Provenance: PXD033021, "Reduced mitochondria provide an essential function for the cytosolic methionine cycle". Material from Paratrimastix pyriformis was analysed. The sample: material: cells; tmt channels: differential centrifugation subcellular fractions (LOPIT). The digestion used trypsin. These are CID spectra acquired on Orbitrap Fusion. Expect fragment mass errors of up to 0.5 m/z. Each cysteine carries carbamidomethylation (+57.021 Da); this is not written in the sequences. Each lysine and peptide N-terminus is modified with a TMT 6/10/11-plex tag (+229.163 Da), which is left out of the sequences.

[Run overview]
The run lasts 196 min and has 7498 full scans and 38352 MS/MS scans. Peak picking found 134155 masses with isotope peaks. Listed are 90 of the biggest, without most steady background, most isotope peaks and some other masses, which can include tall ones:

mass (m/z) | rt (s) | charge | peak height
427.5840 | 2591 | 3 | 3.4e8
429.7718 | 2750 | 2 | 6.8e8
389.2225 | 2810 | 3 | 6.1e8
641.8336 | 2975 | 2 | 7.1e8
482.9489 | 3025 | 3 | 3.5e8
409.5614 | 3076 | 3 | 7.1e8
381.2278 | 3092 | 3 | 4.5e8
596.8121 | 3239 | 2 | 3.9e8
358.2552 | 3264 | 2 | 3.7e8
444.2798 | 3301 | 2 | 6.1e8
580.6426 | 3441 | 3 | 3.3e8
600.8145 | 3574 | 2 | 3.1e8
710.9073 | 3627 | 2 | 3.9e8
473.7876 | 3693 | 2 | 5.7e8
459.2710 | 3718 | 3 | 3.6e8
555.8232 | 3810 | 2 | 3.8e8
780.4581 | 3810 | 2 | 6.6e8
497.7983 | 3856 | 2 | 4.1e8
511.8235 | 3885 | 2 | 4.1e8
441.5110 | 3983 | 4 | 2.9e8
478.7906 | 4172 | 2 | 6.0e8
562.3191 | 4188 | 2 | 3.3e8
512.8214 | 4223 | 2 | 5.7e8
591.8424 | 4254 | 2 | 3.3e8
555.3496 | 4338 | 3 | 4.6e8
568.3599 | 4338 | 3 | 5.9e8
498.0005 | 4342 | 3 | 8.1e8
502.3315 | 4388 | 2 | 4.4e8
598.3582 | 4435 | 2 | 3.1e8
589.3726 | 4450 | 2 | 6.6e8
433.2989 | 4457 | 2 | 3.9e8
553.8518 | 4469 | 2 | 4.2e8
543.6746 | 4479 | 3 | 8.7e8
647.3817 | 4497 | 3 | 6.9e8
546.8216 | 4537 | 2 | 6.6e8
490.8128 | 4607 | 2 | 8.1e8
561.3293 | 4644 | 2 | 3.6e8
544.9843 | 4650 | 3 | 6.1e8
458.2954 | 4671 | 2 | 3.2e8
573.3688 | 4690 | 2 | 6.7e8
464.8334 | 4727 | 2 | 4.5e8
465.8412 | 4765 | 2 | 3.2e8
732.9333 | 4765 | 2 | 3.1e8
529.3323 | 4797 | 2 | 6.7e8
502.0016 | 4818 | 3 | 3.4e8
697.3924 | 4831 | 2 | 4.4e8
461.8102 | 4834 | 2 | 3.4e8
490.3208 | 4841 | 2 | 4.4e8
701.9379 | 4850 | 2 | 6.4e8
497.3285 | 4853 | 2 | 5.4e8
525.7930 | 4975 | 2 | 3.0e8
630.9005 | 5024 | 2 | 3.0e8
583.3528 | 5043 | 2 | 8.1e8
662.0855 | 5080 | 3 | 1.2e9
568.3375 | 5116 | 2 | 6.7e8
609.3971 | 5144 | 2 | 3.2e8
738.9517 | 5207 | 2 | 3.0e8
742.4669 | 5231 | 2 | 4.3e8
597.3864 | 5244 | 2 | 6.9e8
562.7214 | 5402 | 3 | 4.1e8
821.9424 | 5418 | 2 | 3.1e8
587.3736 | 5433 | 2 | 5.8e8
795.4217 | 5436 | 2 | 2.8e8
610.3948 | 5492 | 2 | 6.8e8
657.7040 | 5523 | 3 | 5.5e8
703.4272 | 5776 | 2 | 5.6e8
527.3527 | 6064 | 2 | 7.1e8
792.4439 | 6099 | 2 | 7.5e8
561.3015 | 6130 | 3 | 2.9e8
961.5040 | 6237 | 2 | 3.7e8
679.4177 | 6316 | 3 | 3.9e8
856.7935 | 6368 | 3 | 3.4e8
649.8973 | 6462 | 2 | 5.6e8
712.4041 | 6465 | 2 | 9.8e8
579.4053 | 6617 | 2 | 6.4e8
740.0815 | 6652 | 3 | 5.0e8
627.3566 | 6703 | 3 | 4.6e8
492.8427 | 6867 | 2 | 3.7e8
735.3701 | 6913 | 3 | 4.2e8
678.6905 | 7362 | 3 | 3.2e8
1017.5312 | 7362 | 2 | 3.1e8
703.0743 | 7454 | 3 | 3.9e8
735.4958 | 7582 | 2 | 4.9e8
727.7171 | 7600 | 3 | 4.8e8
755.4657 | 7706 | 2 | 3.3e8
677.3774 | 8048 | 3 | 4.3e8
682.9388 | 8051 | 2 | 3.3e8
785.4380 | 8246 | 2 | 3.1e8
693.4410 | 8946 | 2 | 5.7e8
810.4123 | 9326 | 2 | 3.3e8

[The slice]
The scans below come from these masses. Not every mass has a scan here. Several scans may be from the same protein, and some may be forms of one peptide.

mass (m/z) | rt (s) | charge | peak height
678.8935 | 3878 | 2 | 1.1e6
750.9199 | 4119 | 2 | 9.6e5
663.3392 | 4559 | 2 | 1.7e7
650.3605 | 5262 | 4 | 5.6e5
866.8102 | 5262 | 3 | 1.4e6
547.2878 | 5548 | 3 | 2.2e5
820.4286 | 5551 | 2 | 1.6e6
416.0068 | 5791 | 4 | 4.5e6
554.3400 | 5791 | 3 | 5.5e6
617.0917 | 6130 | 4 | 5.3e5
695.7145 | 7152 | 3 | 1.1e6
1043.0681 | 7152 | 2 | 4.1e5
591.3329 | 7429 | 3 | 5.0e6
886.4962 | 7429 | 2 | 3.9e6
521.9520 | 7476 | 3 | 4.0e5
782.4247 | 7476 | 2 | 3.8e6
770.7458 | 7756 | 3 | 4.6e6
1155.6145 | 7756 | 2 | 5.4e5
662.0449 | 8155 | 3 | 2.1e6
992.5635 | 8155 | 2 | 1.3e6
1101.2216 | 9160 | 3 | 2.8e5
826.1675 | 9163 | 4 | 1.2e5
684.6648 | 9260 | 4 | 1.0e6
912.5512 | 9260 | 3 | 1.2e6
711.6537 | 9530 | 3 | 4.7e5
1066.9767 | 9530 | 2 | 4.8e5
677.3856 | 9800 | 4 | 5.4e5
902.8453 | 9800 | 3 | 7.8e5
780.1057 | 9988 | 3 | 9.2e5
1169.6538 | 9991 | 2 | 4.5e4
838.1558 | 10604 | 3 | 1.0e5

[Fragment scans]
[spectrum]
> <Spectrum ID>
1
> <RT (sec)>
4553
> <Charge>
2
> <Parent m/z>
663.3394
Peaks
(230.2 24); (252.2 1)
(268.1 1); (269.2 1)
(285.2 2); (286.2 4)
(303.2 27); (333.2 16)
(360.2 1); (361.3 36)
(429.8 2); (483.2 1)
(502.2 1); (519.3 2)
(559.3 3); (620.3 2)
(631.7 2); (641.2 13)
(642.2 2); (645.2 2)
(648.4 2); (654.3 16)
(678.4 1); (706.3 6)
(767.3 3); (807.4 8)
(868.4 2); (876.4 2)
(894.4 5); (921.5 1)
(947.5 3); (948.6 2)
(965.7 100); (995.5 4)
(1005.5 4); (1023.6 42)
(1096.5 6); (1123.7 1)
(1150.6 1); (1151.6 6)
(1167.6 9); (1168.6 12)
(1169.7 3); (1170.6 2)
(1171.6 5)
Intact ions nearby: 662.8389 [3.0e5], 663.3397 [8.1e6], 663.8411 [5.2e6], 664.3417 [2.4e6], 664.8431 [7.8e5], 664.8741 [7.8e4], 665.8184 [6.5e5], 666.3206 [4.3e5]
Top hit: MPTFTSEQR [confident, 99%]
Interpreted peaks: 303.2: y2, 767.3: y6, 965.7: y8, 361.3: b1, 559.3: b3, 706.3: b4, 807.4: b5, 894.4: b6, 1023.6: b7, 1151.6: b8, 285.2: y2-H2O, 286.2: y2-NH3, 947.5: y8-H2O, 876.4: b6-H2O, 1005.5: b7-H2O, 333.2: a1, 995.5: a7, 654.3: parent-H2O²⁺, 948.6: y8-H2O+i

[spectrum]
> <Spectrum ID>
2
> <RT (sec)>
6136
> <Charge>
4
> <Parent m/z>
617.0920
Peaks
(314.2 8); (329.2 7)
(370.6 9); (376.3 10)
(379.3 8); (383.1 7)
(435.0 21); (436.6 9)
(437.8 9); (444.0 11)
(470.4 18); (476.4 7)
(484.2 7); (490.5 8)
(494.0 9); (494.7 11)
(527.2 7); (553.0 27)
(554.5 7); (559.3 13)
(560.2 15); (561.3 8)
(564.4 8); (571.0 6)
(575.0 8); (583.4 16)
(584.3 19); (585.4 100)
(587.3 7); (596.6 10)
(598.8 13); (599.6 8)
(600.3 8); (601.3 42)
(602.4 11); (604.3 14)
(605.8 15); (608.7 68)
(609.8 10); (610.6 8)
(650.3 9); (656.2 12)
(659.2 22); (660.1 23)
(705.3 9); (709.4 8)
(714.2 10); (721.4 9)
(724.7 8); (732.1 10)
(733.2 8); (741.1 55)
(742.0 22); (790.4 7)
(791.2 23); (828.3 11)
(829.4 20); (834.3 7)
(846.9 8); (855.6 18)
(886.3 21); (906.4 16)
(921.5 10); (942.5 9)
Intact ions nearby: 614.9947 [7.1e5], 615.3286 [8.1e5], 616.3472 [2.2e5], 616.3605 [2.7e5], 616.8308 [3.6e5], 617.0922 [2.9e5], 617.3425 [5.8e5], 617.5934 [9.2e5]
Top hit: VQQATEVYTVGHNLLLSHAR [confident, 99%]
Interpreted peaks: 383.1: y3, 470.4: y4, 583.4: y5, 559.3: y10²⁺, 608.7: y11²⁺, 741.1: y13²⁺, 790.4: y14²⁺, 329.2: b1, 585.4: b3

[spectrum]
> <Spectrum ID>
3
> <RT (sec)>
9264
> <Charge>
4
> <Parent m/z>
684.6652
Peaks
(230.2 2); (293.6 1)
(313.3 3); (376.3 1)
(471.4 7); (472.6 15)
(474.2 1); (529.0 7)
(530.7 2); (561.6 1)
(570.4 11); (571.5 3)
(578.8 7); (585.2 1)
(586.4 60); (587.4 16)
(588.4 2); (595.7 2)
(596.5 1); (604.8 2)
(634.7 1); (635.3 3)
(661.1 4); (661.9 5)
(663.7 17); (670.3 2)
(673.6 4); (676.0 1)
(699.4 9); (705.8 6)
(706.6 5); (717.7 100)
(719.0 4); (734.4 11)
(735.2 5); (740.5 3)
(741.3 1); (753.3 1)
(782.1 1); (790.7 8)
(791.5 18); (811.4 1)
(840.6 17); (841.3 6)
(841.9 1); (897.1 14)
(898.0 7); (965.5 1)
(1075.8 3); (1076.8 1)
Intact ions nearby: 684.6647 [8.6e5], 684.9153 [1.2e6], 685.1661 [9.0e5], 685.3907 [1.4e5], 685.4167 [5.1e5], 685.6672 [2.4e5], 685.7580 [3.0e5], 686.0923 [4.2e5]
Top hit: VLCDTFSSSLAGIVLKPLK [confident, 99%]
Interpreted peaks: 586.4: y3, 472.6: y4²⁺, 529.0: y5²⁺, 663.7: y8²⁺, 570.4: b8²⁺, 705.8: b11²⁺, 734.4: b12²⁺, 840.6: b14²⁺, 897.1: b15²⁺, 1075.8: b16²⁺, 471.4: y2-H2O, 699.4: b4-H2O or y9²⁺, 717.7: b4 or b16³⁺, 587.4: y3+i

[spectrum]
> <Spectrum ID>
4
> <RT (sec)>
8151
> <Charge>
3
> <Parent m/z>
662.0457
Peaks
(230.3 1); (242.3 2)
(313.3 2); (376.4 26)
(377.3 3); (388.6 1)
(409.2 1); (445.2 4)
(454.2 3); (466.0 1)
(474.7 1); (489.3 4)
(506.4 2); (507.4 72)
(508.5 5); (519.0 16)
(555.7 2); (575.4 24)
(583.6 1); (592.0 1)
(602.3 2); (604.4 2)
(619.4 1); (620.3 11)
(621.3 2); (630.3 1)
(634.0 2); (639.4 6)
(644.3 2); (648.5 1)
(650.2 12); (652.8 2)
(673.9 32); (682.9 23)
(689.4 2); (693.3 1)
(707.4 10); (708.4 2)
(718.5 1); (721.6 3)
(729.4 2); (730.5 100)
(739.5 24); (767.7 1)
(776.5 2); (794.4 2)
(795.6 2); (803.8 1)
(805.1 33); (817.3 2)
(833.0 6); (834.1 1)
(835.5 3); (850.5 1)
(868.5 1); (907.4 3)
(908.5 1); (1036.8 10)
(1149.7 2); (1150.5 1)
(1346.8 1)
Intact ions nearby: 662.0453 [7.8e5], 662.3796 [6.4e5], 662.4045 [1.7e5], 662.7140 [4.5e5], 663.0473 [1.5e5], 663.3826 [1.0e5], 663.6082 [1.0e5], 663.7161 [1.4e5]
Top hit: SAGFTTLELQSLMK [confident, 99%]
Interpreted peaks: 376.4: y1, 507.4: y2, 620.3: y3, 707.4: y4, 835.5: y5, 445.2: b3, 794.4: b6, 907.4: b7, 454.2: b7²⁺, 1036.8: b8, 519.0: b8²⁺, 1149.7: b9, 575.4: b9²⁺, 639.4: b10²⁺, 682.9: b11²⁺, 739.5: b12²⁺, 805.1: b13²⁺, 489.3: y2-H2O, 602.3: y3-H2O, 673.9: b11-H2O²⁺, 730.5: b12-H2O²⁺, 377.3: y1+i, 508.5: y2+i, 621.3: y3+i, 708.4: y4+i, 908.5: b7+i, 1150.5: b9+i

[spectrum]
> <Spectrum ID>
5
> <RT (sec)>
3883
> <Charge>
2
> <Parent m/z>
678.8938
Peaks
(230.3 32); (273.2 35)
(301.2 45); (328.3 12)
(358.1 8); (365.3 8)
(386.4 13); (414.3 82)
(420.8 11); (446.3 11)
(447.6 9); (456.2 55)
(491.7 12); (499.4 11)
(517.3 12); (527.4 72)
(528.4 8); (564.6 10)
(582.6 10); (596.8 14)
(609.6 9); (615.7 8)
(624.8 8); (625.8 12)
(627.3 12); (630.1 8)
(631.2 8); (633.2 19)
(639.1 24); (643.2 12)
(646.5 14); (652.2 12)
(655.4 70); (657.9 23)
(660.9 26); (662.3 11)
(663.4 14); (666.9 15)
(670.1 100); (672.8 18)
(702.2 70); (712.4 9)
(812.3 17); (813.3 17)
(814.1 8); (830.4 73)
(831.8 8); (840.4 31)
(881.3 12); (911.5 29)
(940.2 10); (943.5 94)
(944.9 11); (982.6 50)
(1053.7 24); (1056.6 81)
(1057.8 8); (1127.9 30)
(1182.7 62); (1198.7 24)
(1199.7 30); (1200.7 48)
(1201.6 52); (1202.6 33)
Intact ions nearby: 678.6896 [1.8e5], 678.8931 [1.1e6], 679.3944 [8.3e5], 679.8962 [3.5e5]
Top hit: ALLQGQAAAER [confident, 99%]
Interpreted peaks: 446.3: y4, 517.3: y5, 702.2: y7, 830.4: y8, 943.5: y9, 1056.6: y10, 301.2: b1, 414.3: b2, 527.4: b3, 655.4: b4, 712.4: b5, 840.4: b6, 911.5: b7, 982.6: b8, 1053.7: b9, 1182.7: b10, 627.3: y6-H2O, 273.2: a1, 386.4: a2, 499.4: a3, 670.1: parent-H2O²⁺, 528.4: b3+i

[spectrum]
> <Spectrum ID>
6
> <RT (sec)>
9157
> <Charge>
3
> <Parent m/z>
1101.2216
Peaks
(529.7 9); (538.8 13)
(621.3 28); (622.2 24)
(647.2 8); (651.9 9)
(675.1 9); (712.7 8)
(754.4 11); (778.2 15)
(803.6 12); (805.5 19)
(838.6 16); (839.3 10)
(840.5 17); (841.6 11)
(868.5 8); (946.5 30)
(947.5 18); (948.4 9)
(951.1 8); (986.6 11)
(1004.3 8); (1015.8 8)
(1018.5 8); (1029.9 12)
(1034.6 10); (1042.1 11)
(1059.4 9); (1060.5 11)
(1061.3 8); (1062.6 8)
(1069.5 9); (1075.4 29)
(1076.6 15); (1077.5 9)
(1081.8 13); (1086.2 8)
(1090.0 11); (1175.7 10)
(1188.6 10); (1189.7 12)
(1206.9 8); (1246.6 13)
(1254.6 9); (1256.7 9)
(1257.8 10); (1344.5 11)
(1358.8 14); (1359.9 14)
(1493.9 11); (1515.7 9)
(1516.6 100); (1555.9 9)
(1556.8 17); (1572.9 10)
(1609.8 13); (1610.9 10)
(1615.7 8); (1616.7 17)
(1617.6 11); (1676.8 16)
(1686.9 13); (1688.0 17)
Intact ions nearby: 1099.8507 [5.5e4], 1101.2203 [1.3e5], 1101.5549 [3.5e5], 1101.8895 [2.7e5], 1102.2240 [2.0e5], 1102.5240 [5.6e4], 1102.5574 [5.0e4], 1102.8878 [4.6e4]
Top hit: FQAAQNGEIGITINPDFFYPLDPHDPR [probable, 90%]
Interpreted peaks: 621.3: y5, 1256.7: y10, 1615.7: y13, 1206.9: y21²⁺, 1075.4: b8, 1188.6: b9, 1358.8: b11, 1572.9: b13, 1686.9: b14, 1515.7: b25²⁺, 946.5: y8 or b7, 1076.6: b8+i, 1359.9: b11+i, 1688.0: b14+i

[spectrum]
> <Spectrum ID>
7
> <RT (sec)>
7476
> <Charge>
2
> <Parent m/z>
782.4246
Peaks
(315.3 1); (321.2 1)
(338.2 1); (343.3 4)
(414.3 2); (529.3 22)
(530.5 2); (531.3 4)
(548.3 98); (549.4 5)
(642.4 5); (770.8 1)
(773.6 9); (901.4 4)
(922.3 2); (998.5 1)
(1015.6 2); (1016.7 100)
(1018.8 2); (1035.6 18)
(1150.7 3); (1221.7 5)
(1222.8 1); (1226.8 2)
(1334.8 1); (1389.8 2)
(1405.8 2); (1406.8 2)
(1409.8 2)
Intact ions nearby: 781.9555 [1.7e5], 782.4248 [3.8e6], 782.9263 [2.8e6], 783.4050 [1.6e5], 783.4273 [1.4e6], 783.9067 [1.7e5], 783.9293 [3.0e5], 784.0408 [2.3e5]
Top hit: LADLMQDPIYR [confident, 99%]
Interpreted peaks: 338.2: y2, 548.3: y4, 922.3: y7, 1035.6: y8, 1150.7: y9, 1221.7: y10, 343.3: b1, 414.3: b2, 529.3: b3, 642.4: b4, 901.4: b6, 1016.7: b7, 1226.8: b9, 1389.8: b10, 531.3: y4-NH3, 998.5: b7-H2O, 315.3: a1, 549.4: y4+i, 1222.8: y10+i

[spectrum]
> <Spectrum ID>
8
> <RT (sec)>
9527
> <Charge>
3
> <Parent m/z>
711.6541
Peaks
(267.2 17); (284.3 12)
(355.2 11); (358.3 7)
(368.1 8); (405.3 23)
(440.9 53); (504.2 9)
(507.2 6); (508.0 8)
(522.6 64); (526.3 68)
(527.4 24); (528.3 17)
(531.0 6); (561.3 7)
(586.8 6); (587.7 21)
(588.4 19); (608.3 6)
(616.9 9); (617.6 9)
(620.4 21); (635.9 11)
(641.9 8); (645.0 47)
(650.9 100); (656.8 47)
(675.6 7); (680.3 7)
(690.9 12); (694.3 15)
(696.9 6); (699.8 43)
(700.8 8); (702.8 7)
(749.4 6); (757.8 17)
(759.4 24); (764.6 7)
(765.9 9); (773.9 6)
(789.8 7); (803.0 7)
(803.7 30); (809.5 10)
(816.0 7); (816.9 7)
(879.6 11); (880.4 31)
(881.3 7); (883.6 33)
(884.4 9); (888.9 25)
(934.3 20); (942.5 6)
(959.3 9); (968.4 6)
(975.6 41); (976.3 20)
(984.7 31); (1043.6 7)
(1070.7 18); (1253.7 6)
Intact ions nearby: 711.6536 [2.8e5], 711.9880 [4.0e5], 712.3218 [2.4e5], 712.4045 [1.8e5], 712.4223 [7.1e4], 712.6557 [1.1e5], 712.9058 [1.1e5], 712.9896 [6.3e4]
Top hit: GAPAPGEAYMNMWCTTF [probable, 90%]
Interpreted peaks: 267.2: y2, 368.1: y3, 959.3: y7, 1253.7: y9, 358.3: b2, 526.3: b4, 680.3: b6, 809.5: b7, 405.3: b7²⁺, 880.4: b8, 440.9: b8²⁺, 1043.6: b9, 522.6: b9²⁺, 587.7: b10²⁺, 645.0: b11²⁺, 803.7: b13²⁺, 883.6: b14²⁺, 934.3: b15²⁺, 984.7: b16²⁺, 942.5: y7-NH3, 635.9: b11-H2O²⁺, 975.6: b16-H2O²⁺, 527.4: b4+i, 881.3: b8+i

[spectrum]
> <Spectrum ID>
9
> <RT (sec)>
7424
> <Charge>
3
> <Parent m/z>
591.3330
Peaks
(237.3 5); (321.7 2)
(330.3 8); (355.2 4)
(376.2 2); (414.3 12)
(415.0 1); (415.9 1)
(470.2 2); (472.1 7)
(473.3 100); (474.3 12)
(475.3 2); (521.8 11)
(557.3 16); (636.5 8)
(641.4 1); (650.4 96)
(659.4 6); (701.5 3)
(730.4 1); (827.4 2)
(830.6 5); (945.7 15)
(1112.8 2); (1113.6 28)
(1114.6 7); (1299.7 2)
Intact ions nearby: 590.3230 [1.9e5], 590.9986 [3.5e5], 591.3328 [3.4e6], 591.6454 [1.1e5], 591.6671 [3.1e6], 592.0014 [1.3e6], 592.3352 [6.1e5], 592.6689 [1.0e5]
Top hit: GGMLLEDPAWPK [confident, 99%]
Interpreted peaks: 376.2: y1, 473.3: y2, 237.3: y2²⁺, 659.4: y3, 330.3: y3²⁺, 730.4: y4, 414.3: y5²⁺, 472.1: y6²⁺, 701.5: b5, 830.6: b6, 521.8: b8²⁺, 1113.6: b9, 557.3: b9²⁺, 1299.7: b10, 650.4: b10²⁺, 641.4: y3-H2O, 474.3: y2+i, 1114.6: b9+i

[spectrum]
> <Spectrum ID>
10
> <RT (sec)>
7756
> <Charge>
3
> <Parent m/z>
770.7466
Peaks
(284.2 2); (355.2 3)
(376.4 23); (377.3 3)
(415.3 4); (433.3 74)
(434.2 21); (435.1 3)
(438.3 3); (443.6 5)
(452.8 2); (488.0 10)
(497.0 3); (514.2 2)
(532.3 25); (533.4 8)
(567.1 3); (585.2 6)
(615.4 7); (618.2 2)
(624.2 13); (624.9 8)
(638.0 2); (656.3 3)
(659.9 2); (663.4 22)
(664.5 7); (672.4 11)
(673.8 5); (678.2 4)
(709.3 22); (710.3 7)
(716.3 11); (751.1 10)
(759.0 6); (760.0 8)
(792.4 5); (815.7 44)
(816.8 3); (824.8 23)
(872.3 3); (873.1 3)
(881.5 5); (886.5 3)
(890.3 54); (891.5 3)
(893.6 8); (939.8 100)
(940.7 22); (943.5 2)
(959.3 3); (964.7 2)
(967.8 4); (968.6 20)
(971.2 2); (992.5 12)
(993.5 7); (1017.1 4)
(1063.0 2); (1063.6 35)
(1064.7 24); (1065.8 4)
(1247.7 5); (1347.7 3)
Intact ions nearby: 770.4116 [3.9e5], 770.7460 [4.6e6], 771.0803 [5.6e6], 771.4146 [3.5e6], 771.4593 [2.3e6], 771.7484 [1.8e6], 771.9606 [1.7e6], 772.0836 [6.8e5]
Top hit: TWTTTTAAPWATEMVGK [confident, 99%]
Interpreted peaks: 376.4: y1, 433.3: y2, 532.3: y3, 663.4: y4, 792.4: y5, 893.6: y6, 1247.7: y9, 624.2: y9²⁺, 659.9: y10²⁺, 992.5: b7, 1063.6: b8, 673.8: b10²⁺, 709.3: b11²⁺, 760.0: b12²⁺, 824.8: b13²⁺, 890.3: b14²⁺, 939.8: b15²⁺, 415.3: y2-H2O, 751.1: b12-H2O²⁺, 815.7: b13-H2O²⁺, 377.3: y1+i, 434.2: y2+i, 533.4: y3+i, 664.5: y4+i, 993.5: b7+i, 1064.7: b8+i

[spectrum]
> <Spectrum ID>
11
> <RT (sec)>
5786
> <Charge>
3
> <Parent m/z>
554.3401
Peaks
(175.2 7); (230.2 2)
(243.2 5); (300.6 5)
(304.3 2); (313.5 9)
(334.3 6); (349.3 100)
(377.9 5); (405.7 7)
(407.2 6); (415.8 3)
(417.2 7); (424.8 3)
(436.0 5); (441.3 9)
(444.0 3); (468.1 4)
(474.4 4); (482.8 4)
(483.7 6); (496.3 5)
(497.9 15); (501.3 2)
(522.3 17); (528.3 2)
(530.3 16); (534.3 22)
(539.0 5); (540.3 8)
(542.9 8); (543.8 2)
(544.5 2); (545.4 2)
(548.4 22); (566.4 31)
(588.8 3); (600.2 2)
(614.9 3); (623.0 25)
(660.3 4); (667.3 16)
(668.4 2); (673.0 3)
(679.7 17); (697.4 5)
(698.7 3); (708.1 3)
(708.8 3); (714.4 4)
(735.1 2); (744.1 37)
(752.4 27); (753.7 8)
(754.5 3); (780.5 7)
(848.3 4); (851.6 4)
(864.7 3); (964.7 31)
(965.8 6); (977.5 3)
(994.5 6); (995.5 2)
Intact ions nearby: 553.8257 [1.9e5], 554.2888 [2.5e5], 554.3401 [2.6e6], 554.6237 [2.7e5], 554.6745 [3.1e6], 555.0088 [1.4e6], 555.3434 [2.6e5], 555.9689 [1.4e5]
Top hit: VRPDLALHLIER [confident, 99%]
Interpreted peaks: 175.2: y1, 304.3: y2, 417.2: y3, 530.3: y4, 667.3: y5, 780.5: y6, 851.6: y7, 964.7: y8, 482.8: y8²⁺, 540.3: y9²⁺, 588.8: y10²⁺, 697.4: b4, 349.3: b4²⁺, 441.3: b6²⁺, 994.5: b7, 497.9: b7²⁺, 566.4: b8²⁺, 623.0: b9²⁺, 679.7: b10²⁺, 744.1: b11²⁺, 548.4: parent-H2O³⁺, 668.4: y5+i, 965.8: y8+i, 995.5: b7+i

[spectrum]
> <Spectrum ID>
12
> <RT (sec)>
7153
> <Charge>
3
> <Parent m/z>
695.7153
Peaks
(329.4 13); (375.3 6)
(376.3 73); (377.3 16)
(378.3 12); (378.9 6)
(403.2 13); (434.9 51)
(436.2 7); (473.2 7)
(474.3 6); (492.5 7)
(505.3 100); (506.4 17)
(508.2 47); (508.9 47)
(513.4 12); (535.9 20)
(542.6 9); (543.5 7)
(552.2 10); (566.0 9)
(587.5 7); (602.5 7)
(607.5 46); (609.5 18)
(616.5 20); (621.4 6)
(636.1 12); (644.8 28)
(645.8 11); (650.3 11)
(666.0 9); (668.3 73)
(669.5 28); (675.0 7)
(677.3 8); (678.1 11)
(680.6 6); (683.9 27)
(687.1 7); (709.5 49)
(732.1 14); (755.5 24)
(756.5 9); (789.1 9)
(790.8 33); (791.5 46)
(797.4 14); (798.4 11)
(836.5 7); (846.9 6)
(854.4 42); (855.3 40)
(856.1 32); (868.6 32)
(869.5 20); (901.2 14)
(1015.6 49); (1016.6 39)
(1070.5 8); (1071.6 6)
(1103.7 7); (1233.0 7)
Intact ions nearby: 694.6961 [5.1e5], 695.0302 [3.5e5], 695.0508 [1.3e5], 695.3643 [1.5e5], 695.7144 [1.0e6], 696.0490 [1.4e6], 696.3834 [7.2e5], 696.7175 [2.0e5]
Top hit: VLANQLFSEGEYEK [confident, 99%]
Interpreted peaks: 376.3: y1, 505.3: y2, 668.3: y3, 797.4: y4, 854.4: y5, 492.5: y6²⁺, 1070.5: y7, 535.9: y7²⁺, 666.0: y9²⁺, 329.4: b1, 513.4: b3, 755.5: b5, 868.6: b6, 1015.6: b7, 508.2: b7²⁺, 552.2: b8²⁺, 616.5: b9²⁺, 644.8: b10²⁺, 709.5: b11²⁺, 790.8: b12²⁺, 650.3: y3-H2O, 836.5: y5-H2O, 607.5: b9-H2O²⁺, 609.5: y8²⁺ or b4-H2O, 377.3: y1+i, 506.4: y2+i, 669.5: y3+i, 756.5: b5+i, 869.5: b6+i, 1016.6: b7+i, 1071.6: y7+i

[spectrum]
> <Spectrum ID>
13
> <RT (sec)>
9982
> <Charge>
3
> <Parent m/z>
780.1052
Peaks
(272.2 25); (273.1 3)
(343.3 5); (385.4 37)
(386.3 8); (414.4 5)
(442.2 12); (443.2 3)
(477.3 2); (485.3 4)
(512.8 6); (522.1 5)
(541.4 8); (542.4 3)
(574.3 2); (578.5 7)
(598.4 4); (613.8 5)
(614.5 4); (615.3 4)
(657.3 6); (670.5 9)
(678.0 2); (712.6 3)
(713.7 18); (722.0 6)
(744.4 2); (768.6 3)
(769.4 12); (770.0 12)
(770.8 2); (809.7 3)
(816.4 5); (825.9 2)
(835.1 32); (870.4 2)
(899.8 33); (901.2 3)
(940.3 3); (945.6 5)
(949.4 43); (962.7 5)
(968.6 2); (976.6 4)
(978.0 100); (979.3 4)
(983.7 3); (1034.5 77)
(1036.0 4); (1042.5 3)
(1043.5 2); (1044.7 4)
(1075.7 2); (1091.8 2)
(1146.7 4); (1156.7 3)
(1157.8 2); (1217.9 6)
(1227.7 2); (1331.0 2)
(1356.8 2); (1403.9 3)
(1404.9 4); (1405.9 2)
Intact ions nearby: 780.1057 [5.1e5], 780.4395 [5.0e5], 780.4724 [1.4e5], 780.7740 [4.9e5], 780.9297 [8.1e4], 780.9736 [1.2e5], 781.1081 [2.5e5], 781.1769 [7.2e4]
Top hit: LACPQATALAESLLEVGIPR [confident, 99%]
Interpreted peaks: 272.2: y2, 385.4: y3, 442.2: y4, 541.4: y5, 670.5: y6, 983.7: y9, 343.3: b1, 414.4: b2, 722.0: b12²⁺, 835.1: b14²⁺, 899.8: b15²⁺, 949.4: b16²⁺, 978.0: b17²⁺, 1034.5: b18²⁺, 769.4: b13-H2O²⁺, 968.6: b17-H2O²⁺, 386.3: y3+i, 443.2: y4+i, 542.4: y5+i

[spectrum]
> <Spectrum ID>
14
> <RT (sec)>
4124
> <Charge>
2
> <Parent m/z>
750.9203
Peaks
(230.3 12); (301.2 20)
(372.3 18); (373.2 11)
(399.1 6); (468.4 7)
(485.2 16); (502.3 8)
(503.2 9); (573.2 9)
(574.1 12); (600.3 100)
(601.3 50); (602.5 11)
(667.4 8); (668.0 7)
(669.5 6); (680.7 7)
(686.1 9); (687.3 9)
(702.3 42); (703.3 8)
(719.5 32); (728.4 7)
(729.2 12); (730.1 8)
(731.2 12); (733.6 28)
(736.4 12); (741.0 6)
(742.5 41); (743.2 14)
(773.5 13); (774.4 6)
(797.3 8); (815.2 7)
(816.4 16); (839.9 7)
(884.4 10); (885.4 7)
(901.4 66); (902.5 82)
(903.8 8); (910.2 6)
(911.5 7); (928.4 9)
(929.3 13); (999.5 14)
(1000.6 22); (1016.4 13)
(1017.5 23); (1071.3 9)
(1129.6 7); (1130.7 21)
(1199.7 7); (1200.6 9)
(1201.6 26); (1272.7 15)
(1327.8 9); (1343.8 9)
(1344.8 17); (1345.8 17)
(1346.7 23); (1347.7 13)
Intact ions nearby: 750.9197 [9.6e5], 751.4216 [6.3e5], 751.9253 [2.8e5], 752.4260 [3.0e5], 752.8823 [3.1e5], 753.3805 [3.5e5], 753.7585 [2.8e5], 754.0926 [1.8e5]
Top hit: AALDQSIAAQQR [confident, 99%]
Interpreted peaks: 502.3: y4, 573.2: y5, 773.5: y7, 901.4: y8, 1016.4: y9, 1129.6: y10, 1200.6: y11, 301.2: b1, 372.3: b2, 485.2: b3, 600.3: b4, 728.4: b5, 815.2: b6, 928.4: b7, 999.5: b8, 669.5: y6-NH3, 884.4: y8-NH3, 797.3: b6-H2O, 911.5: b7-NH3, 601.3: b4+i, 774.4: y7+i, 885.4: y8-NH3+i

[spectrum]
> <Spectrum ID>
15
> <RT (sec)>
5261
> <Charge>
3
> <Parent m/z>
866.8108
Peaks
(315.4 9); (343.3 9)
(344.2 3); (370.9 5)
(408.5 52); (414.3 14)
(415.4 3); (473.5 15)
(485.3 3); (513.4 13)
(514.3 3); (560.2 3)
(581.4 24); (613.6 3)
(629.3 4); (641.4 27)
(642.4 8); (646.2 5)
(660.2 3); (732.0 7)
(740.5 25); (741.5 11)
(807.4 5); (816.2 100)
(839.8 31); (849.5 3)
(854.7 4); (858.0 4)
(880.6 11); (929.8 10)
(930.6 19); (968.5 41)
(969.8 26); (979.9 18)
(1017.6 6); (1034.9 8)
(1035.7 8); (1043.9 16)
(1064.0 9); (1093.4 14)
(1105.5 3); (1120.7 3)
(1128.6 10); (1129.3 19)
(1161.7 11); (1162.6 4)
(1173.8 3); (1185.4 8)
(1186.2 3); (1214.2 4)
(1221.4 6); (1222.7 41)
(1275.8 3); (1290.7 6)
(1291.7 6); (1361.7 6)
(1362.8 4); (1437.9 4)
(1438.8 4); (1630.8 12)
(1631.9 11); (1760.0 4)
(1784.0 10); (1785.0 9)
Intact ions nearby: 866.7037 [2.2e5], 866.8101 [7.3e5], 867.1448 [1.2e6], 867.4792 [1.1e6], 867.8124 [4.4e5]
Top hit: IAVQVVEPATAEGSSDGERPK [confident, 99%]
Interpreted peaks: 473.5: y2, 629.3: y3, 408.5: y5²⁺, 930.6: y6, 1017.6: y7, 1161.7: y9, 1290.7: y10, 1361.7: y11, 732.0: y12²⁺, 1630.8: y14, 816.2: y14²⁺, 1760.0: y15, 880.6: y15²⁺, 929.8: y16²⁺, 979.9: y17²⁺, 1043.9: y18²⁺, 1093.4: y19²⁺, 1128.6: y20²⁺, 343.3: b1, 414.3: b2, 513.4: b3, 641.4: b4, 740.5: b5, 968.5: b7, 1437.9: b12, 1784.0: b16, 1064.0: b19²⁺, 315.4: y3²⁺ or a1, 581.4: y9²⁺ or y15-H2O³⁺, 415.4: b2+i, 514.3: b3+i, 642.4: b4+i, 1162.6: y9+i, 1362.8: y11+i, 1438.8: b12+i, 1631.9: y14+i, 1785.0: b16+i

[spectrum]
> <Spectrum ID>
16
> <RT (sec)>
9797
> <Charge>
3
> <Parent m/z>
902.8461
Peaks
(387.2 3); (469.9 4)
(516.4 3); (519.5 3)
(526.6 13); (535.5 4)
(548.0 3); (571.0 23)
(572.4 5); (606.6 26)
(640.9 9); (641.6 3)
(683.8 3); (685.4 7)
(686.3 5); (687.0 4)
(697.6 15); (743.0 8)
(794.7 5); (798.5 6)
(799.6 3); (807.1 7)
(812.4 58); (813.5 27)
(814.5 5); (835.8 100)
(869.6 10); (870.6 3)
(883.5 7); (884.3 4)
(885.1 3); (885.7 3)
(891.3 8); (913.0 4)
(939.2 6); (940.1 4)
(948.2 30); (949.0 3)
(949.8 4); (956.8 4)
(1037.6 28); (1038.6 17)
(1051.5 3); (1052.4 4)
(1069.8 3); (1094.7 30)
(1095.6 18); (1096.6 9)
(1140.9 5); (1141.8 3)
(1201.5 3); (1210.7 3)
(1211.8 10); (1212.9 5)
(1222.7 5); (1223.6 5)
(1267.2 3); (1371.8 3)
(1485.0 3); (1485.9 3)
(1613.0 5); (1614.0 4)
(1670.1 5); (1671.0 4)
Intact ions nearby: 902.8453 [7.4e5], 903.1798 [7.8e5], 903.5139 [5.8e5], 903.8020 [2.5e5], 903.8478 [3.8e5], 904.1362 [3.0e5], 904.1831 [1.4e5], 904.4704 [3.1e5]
Top hit: ATGILLASLAACLQGPGAPQAEVLR [confident, 99%]
Interpreted peaks: 387.2: y3, 516.4: y4, 812.4: y7, 883.5: y8, 1037.6: y10, 519.5: y10²⁺, 1094.7: y11, 548.0: y11²⁺, 1222.7: y12, 572.4: b4, 685.4: b5, 798.5: b6, 869.6: b7, 1069.8: b9, 571.0: b10²⁺, 1211.8: b11, 606.6: b11²⁺, 1371.8: b12, 1485.0: b13, 743.0: b13²⁺, 1613.0: b14, 807.1: b14²⁺, 835.8: b15²⁺, 948.2: b18²⁺, 799.6: b6+i, 813.5: y7+i, 870.6: b7+i, 884.3: y8+i, 1038.6: y10+i, 1095.6: y11+i, 1212.9: b11+i, 1614.0: b14+i

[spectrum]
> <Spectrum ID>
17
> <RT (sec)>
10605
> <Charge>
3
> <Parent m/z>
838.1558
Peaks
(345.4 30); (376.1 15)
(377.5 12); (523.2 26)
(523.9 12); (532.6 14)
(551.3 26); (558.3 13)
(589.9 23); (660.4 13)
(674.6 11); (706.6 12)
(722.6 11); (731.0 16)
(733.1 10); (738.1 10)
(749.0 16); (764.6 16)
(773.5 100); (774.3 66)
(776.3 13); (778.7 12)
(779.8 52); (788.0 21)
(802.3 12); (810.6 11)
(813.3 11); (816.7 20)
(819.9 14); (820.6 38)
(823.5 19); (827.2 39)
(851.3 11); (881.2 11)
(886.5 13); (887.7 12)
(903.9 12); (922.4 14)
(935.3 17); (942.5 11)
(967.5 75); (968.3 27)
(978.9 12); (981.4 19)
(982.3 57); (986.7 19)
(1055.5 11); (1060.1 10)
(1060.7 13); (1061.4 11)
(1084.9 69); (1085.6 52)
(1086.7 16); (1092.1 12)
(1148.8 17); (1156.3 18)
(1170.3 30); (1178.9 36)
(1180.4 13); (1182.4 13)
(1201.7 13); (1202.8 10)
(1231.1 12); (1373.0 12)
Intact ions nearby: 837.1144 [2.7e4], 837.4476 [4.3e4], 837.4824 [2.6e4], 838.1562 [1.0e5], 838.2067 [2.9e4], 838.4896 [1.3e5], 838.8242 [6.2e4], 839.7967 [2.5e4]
Top hit: TGYPFGDPLAVLLLLRPDAVR [likely, 70%]
Interpreted peaks: 345.4: y3, 773.5: y14²⁺, 1092.1: y20²⁺, 551.3: b3, 967.5: b7, 674.6: b11²⁺, 731.0: b12²⁺, 978.9: b16²⁺, 1084.9: b18²⁺, 778.7: b13-H2O²⁺

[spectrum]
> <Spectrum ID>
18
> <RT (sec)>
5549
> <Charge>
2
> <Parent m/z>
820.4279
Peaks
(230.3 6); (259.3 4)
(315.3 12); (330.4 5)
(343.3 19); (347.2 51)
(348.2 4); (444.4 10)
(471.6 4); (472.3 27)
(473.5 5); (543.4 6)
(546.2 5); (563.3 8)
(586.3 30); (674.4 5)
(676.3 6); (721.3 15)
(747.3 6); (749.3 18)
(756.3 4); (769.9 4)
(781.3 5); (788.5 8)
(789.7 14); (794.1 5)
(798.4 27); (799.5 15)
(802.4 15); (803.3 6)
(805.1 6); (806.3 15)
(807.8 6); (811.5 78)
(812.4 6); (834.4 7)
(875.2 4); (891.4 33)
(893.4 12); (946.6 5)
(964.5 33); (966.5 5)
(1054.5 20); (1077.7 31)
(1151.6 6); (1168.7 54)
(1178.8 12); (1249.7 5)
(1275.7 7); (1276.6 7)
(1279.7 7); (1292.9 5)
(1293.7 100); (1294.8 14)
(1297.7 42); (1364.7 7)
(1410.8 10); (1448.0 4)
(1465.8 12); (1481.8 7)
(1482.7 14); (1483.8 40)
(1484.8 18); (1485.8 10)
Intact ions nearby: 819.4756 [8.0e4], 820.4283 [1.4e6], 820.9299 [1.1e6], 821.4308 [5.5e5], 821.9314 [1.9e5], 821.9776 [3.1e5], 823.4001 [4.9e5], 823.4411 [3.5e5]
Top hit: LENYGSAITDATR [confident, 99%]
Interpreted peaks: 347.2: y3, 563.3: y5, 676.3: y6, 747.3: y7, 834.4: y8, 891.4: y9, 1054.5: y10, 1168.7: y11, 1297.7: y12, 343.3: b1, 472.3: b2, 586.3: b3, 749.3: b4, 806.3: b5, 893.4: b6, 964.5: b7, 1077.7: b8, 1178.8: b9, 1293.7: b10, 1364.7: b11, 1465.8: b12, 259.3: y2-NH3, 546.2: y5-NH3, 1151.6: y11-NH3, 1279.7: y12-H2O, 788.5: b5-H2O, 946.6: b7-H2O, 1275.7: b10-H2O, 1276.6: b10-NH3, 315.3: a1, 444.4: a2, 721.3: a4, 811.5: parent-H2O²⁺, 1294.8: b10+i

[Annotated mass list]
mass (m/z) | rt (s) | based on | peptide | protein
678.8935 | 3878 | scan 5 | ALLQGQAAAER | Uncharacterized protein (A0ABQ8U954)
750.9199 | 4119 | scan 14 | AALDQSIAAQQR | Uncharacterized protein (A0ABQ8U954)
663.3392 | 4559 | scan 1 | MPTFTSEQR | Beta-glucosidase 4 (A0ABQ8URW1)
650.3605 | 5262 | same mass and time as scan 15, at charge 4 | IAVQVVEPATAEGSSDGERPK | Uroporphyrinogen-III synthase (A0ABQ8UAR6)
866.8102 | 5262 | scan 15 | IAVQVVEPATAEGSSDGERPK | Uroporphyrinogen-III synthase (A0ABQ8UAR6)
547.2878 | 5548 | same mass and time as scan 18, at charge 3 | LENYGSAITDATR | Serine/threonine-protein phosphatase (A0ABQ8US54)
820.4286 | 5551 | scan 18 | LENYGSAITDATR | Serine/threonine-protein phosphatase (A0ABQ8US54)
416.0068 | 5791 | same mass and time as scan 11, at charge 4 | VRPDLALHLIER | Uncharacterized protein (A0ABQ8UVY1)
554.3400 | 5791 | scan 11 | VRPDLALHLIER | Uncharacterized protein (A0ABQ8UVY1)
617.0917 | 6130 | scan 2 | VQQATEVYTVGHNLLLSHAR | Beta-glucosidase 4 (A0ABQ8URW1)
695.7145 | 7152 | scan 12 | VLANQLFSEGEYEK | Serine/threonine-protein phosphatase (A0ABQ8US54)
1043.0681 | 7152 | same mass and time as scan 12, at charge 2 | VLANQLFSEGEYEK | Serine/threonine-protein phosphatase (A0ABQ8US54)
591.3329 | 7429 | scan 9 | GGMLLEDPAWPK | Beta-glucosidase 4 (A0ABQ8URW1)
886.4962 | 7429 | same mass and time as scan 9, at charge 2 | GGMLLEDPAWPK | Beta-glucosidase 4 (A0ABQ8URW1)
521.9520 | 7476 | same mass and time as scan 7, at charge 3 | LADLMQDPIYR | Calcium/proton exchanger (A0ABQ8UKY3)
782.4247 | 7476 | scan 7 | LADLMQDPIYR | Calcium/proton exchanger (A0ABQ8UKY3)
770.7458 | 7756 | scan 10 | TWTTTTAAPWATEMVGK | Uncharacterized protein (A0ABQ8UVY1)
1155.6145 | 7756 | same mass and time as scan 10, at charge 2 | TWTTTTAAPWATEMVGK | Uncharacterized protein (A0ABQ8UVY1)
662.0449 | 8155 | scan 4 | SAGFTTLELQSLMK | Calcium/proton exchanger (A0ABQ8UKY3)
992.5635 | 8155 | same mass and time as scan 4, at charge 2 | SAGFTTLELQSLMK | Calcium/proton exchanger (A0ABQ8UKY3)
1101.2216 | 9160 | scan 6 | FQAAQNGEIGITINPDFFYPLDPHDPR | Beta-glucosidase 4 (A0ABQ8URW1)
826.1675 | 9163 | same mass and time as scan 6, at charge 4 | FQAAQNGEIGITINPDFFYPLDPHDPR | Beta-glucosidase 4 (A0ABQ8URW1)
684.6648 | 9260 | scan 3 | VLCDTFSSSLAGIVLKPLK | Uncharacterized protein (A0ABQ8UVY1)
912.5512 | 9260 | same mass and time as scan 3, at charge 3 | VLCDTFSSSLAGIVLKPLK | Uncharacterized protein (A0ABQ8UVY1)
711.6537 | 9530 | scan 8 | GAPAPGEAYMNMWCTTF | Uroporphyrinogen-III synthase (A0ABQ8UAR6)
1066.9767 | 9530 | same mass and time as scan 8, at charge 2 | GAPAPGEAYMNMWCTTF | Uroporphyrinogen-III synthase (A0ABQ8UAR6)
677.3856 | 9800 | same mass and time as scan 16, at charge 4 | ATGILLASLAACLQGPGAPQAEVLR | Uncharacterized protein (A0ABQ8UVY1)
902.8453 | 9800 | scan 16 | ATGILLASLAACLQGPGAPQAEVLR | Uncharacterized protein (A0ABQ8UVY1)
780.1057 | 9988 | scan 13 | LACPQATALAESLLEVGIPR | Uroporphyrinogen-III synthase (A0ABQ8UAR6)
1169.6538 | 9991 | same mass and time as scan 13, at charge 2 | LACPQATALAESLLEVGIPR | Uroporphyrinogen-III synthase (A0ABQ8UAR6)
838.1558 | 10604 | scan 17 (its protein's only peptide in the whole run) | TGYPFGDPLAVLLLLRPDAVR (uncertain) | Nucleoside hydrolase (A0ABQ8UVH1), if the peptide is right (rests on one peptide)

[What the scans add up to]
- Scans 1, 2, 6 and 9: 4 peptides of Beta-glucosidase 4 (PAPYR_3664, A0ABQ8URW1). These scans cover residues 207-226, 235-261, 298-306 and 343-354 of its 482 residues.
- Scans 3, 10, 11 and 16: 4 peptides of Uncharacterized protein (PAPYR_289, A0ABQ8UVY1). These scans cover residues 139-157, 231-242, 467-491 and 741-757 of its 796 residues.
- Scans 4 and 7: 2 peptides of Calcium/proton exchanger (PAPYR_4521, A0ABQ8UKY3). These scans cover residues 105-118 and 575-585 of its 1018 residues.
- Scans 5 and 14: 2 peptides of Uncharacterized protein (PAPYR_10200, A0ABQ8U954). These scans cover residues 250-260 and 267-278 of its 469 residues.
- Scans 8, 13 and 15: 3 peptides of Uroporphyrinogen-III synthase (PAPYR_9545, A0ABQ8UAR6). These scans cover residues 134-150, 166-185 and 248-268 of its 285 residues.
- Scans 12 and 18: 2 peptides of Serine/threonine-protein phosphatase (PAPYR_3563, A0ABQ8US54). These scans cover residues 55-68 and 96-108 of its 550 residues.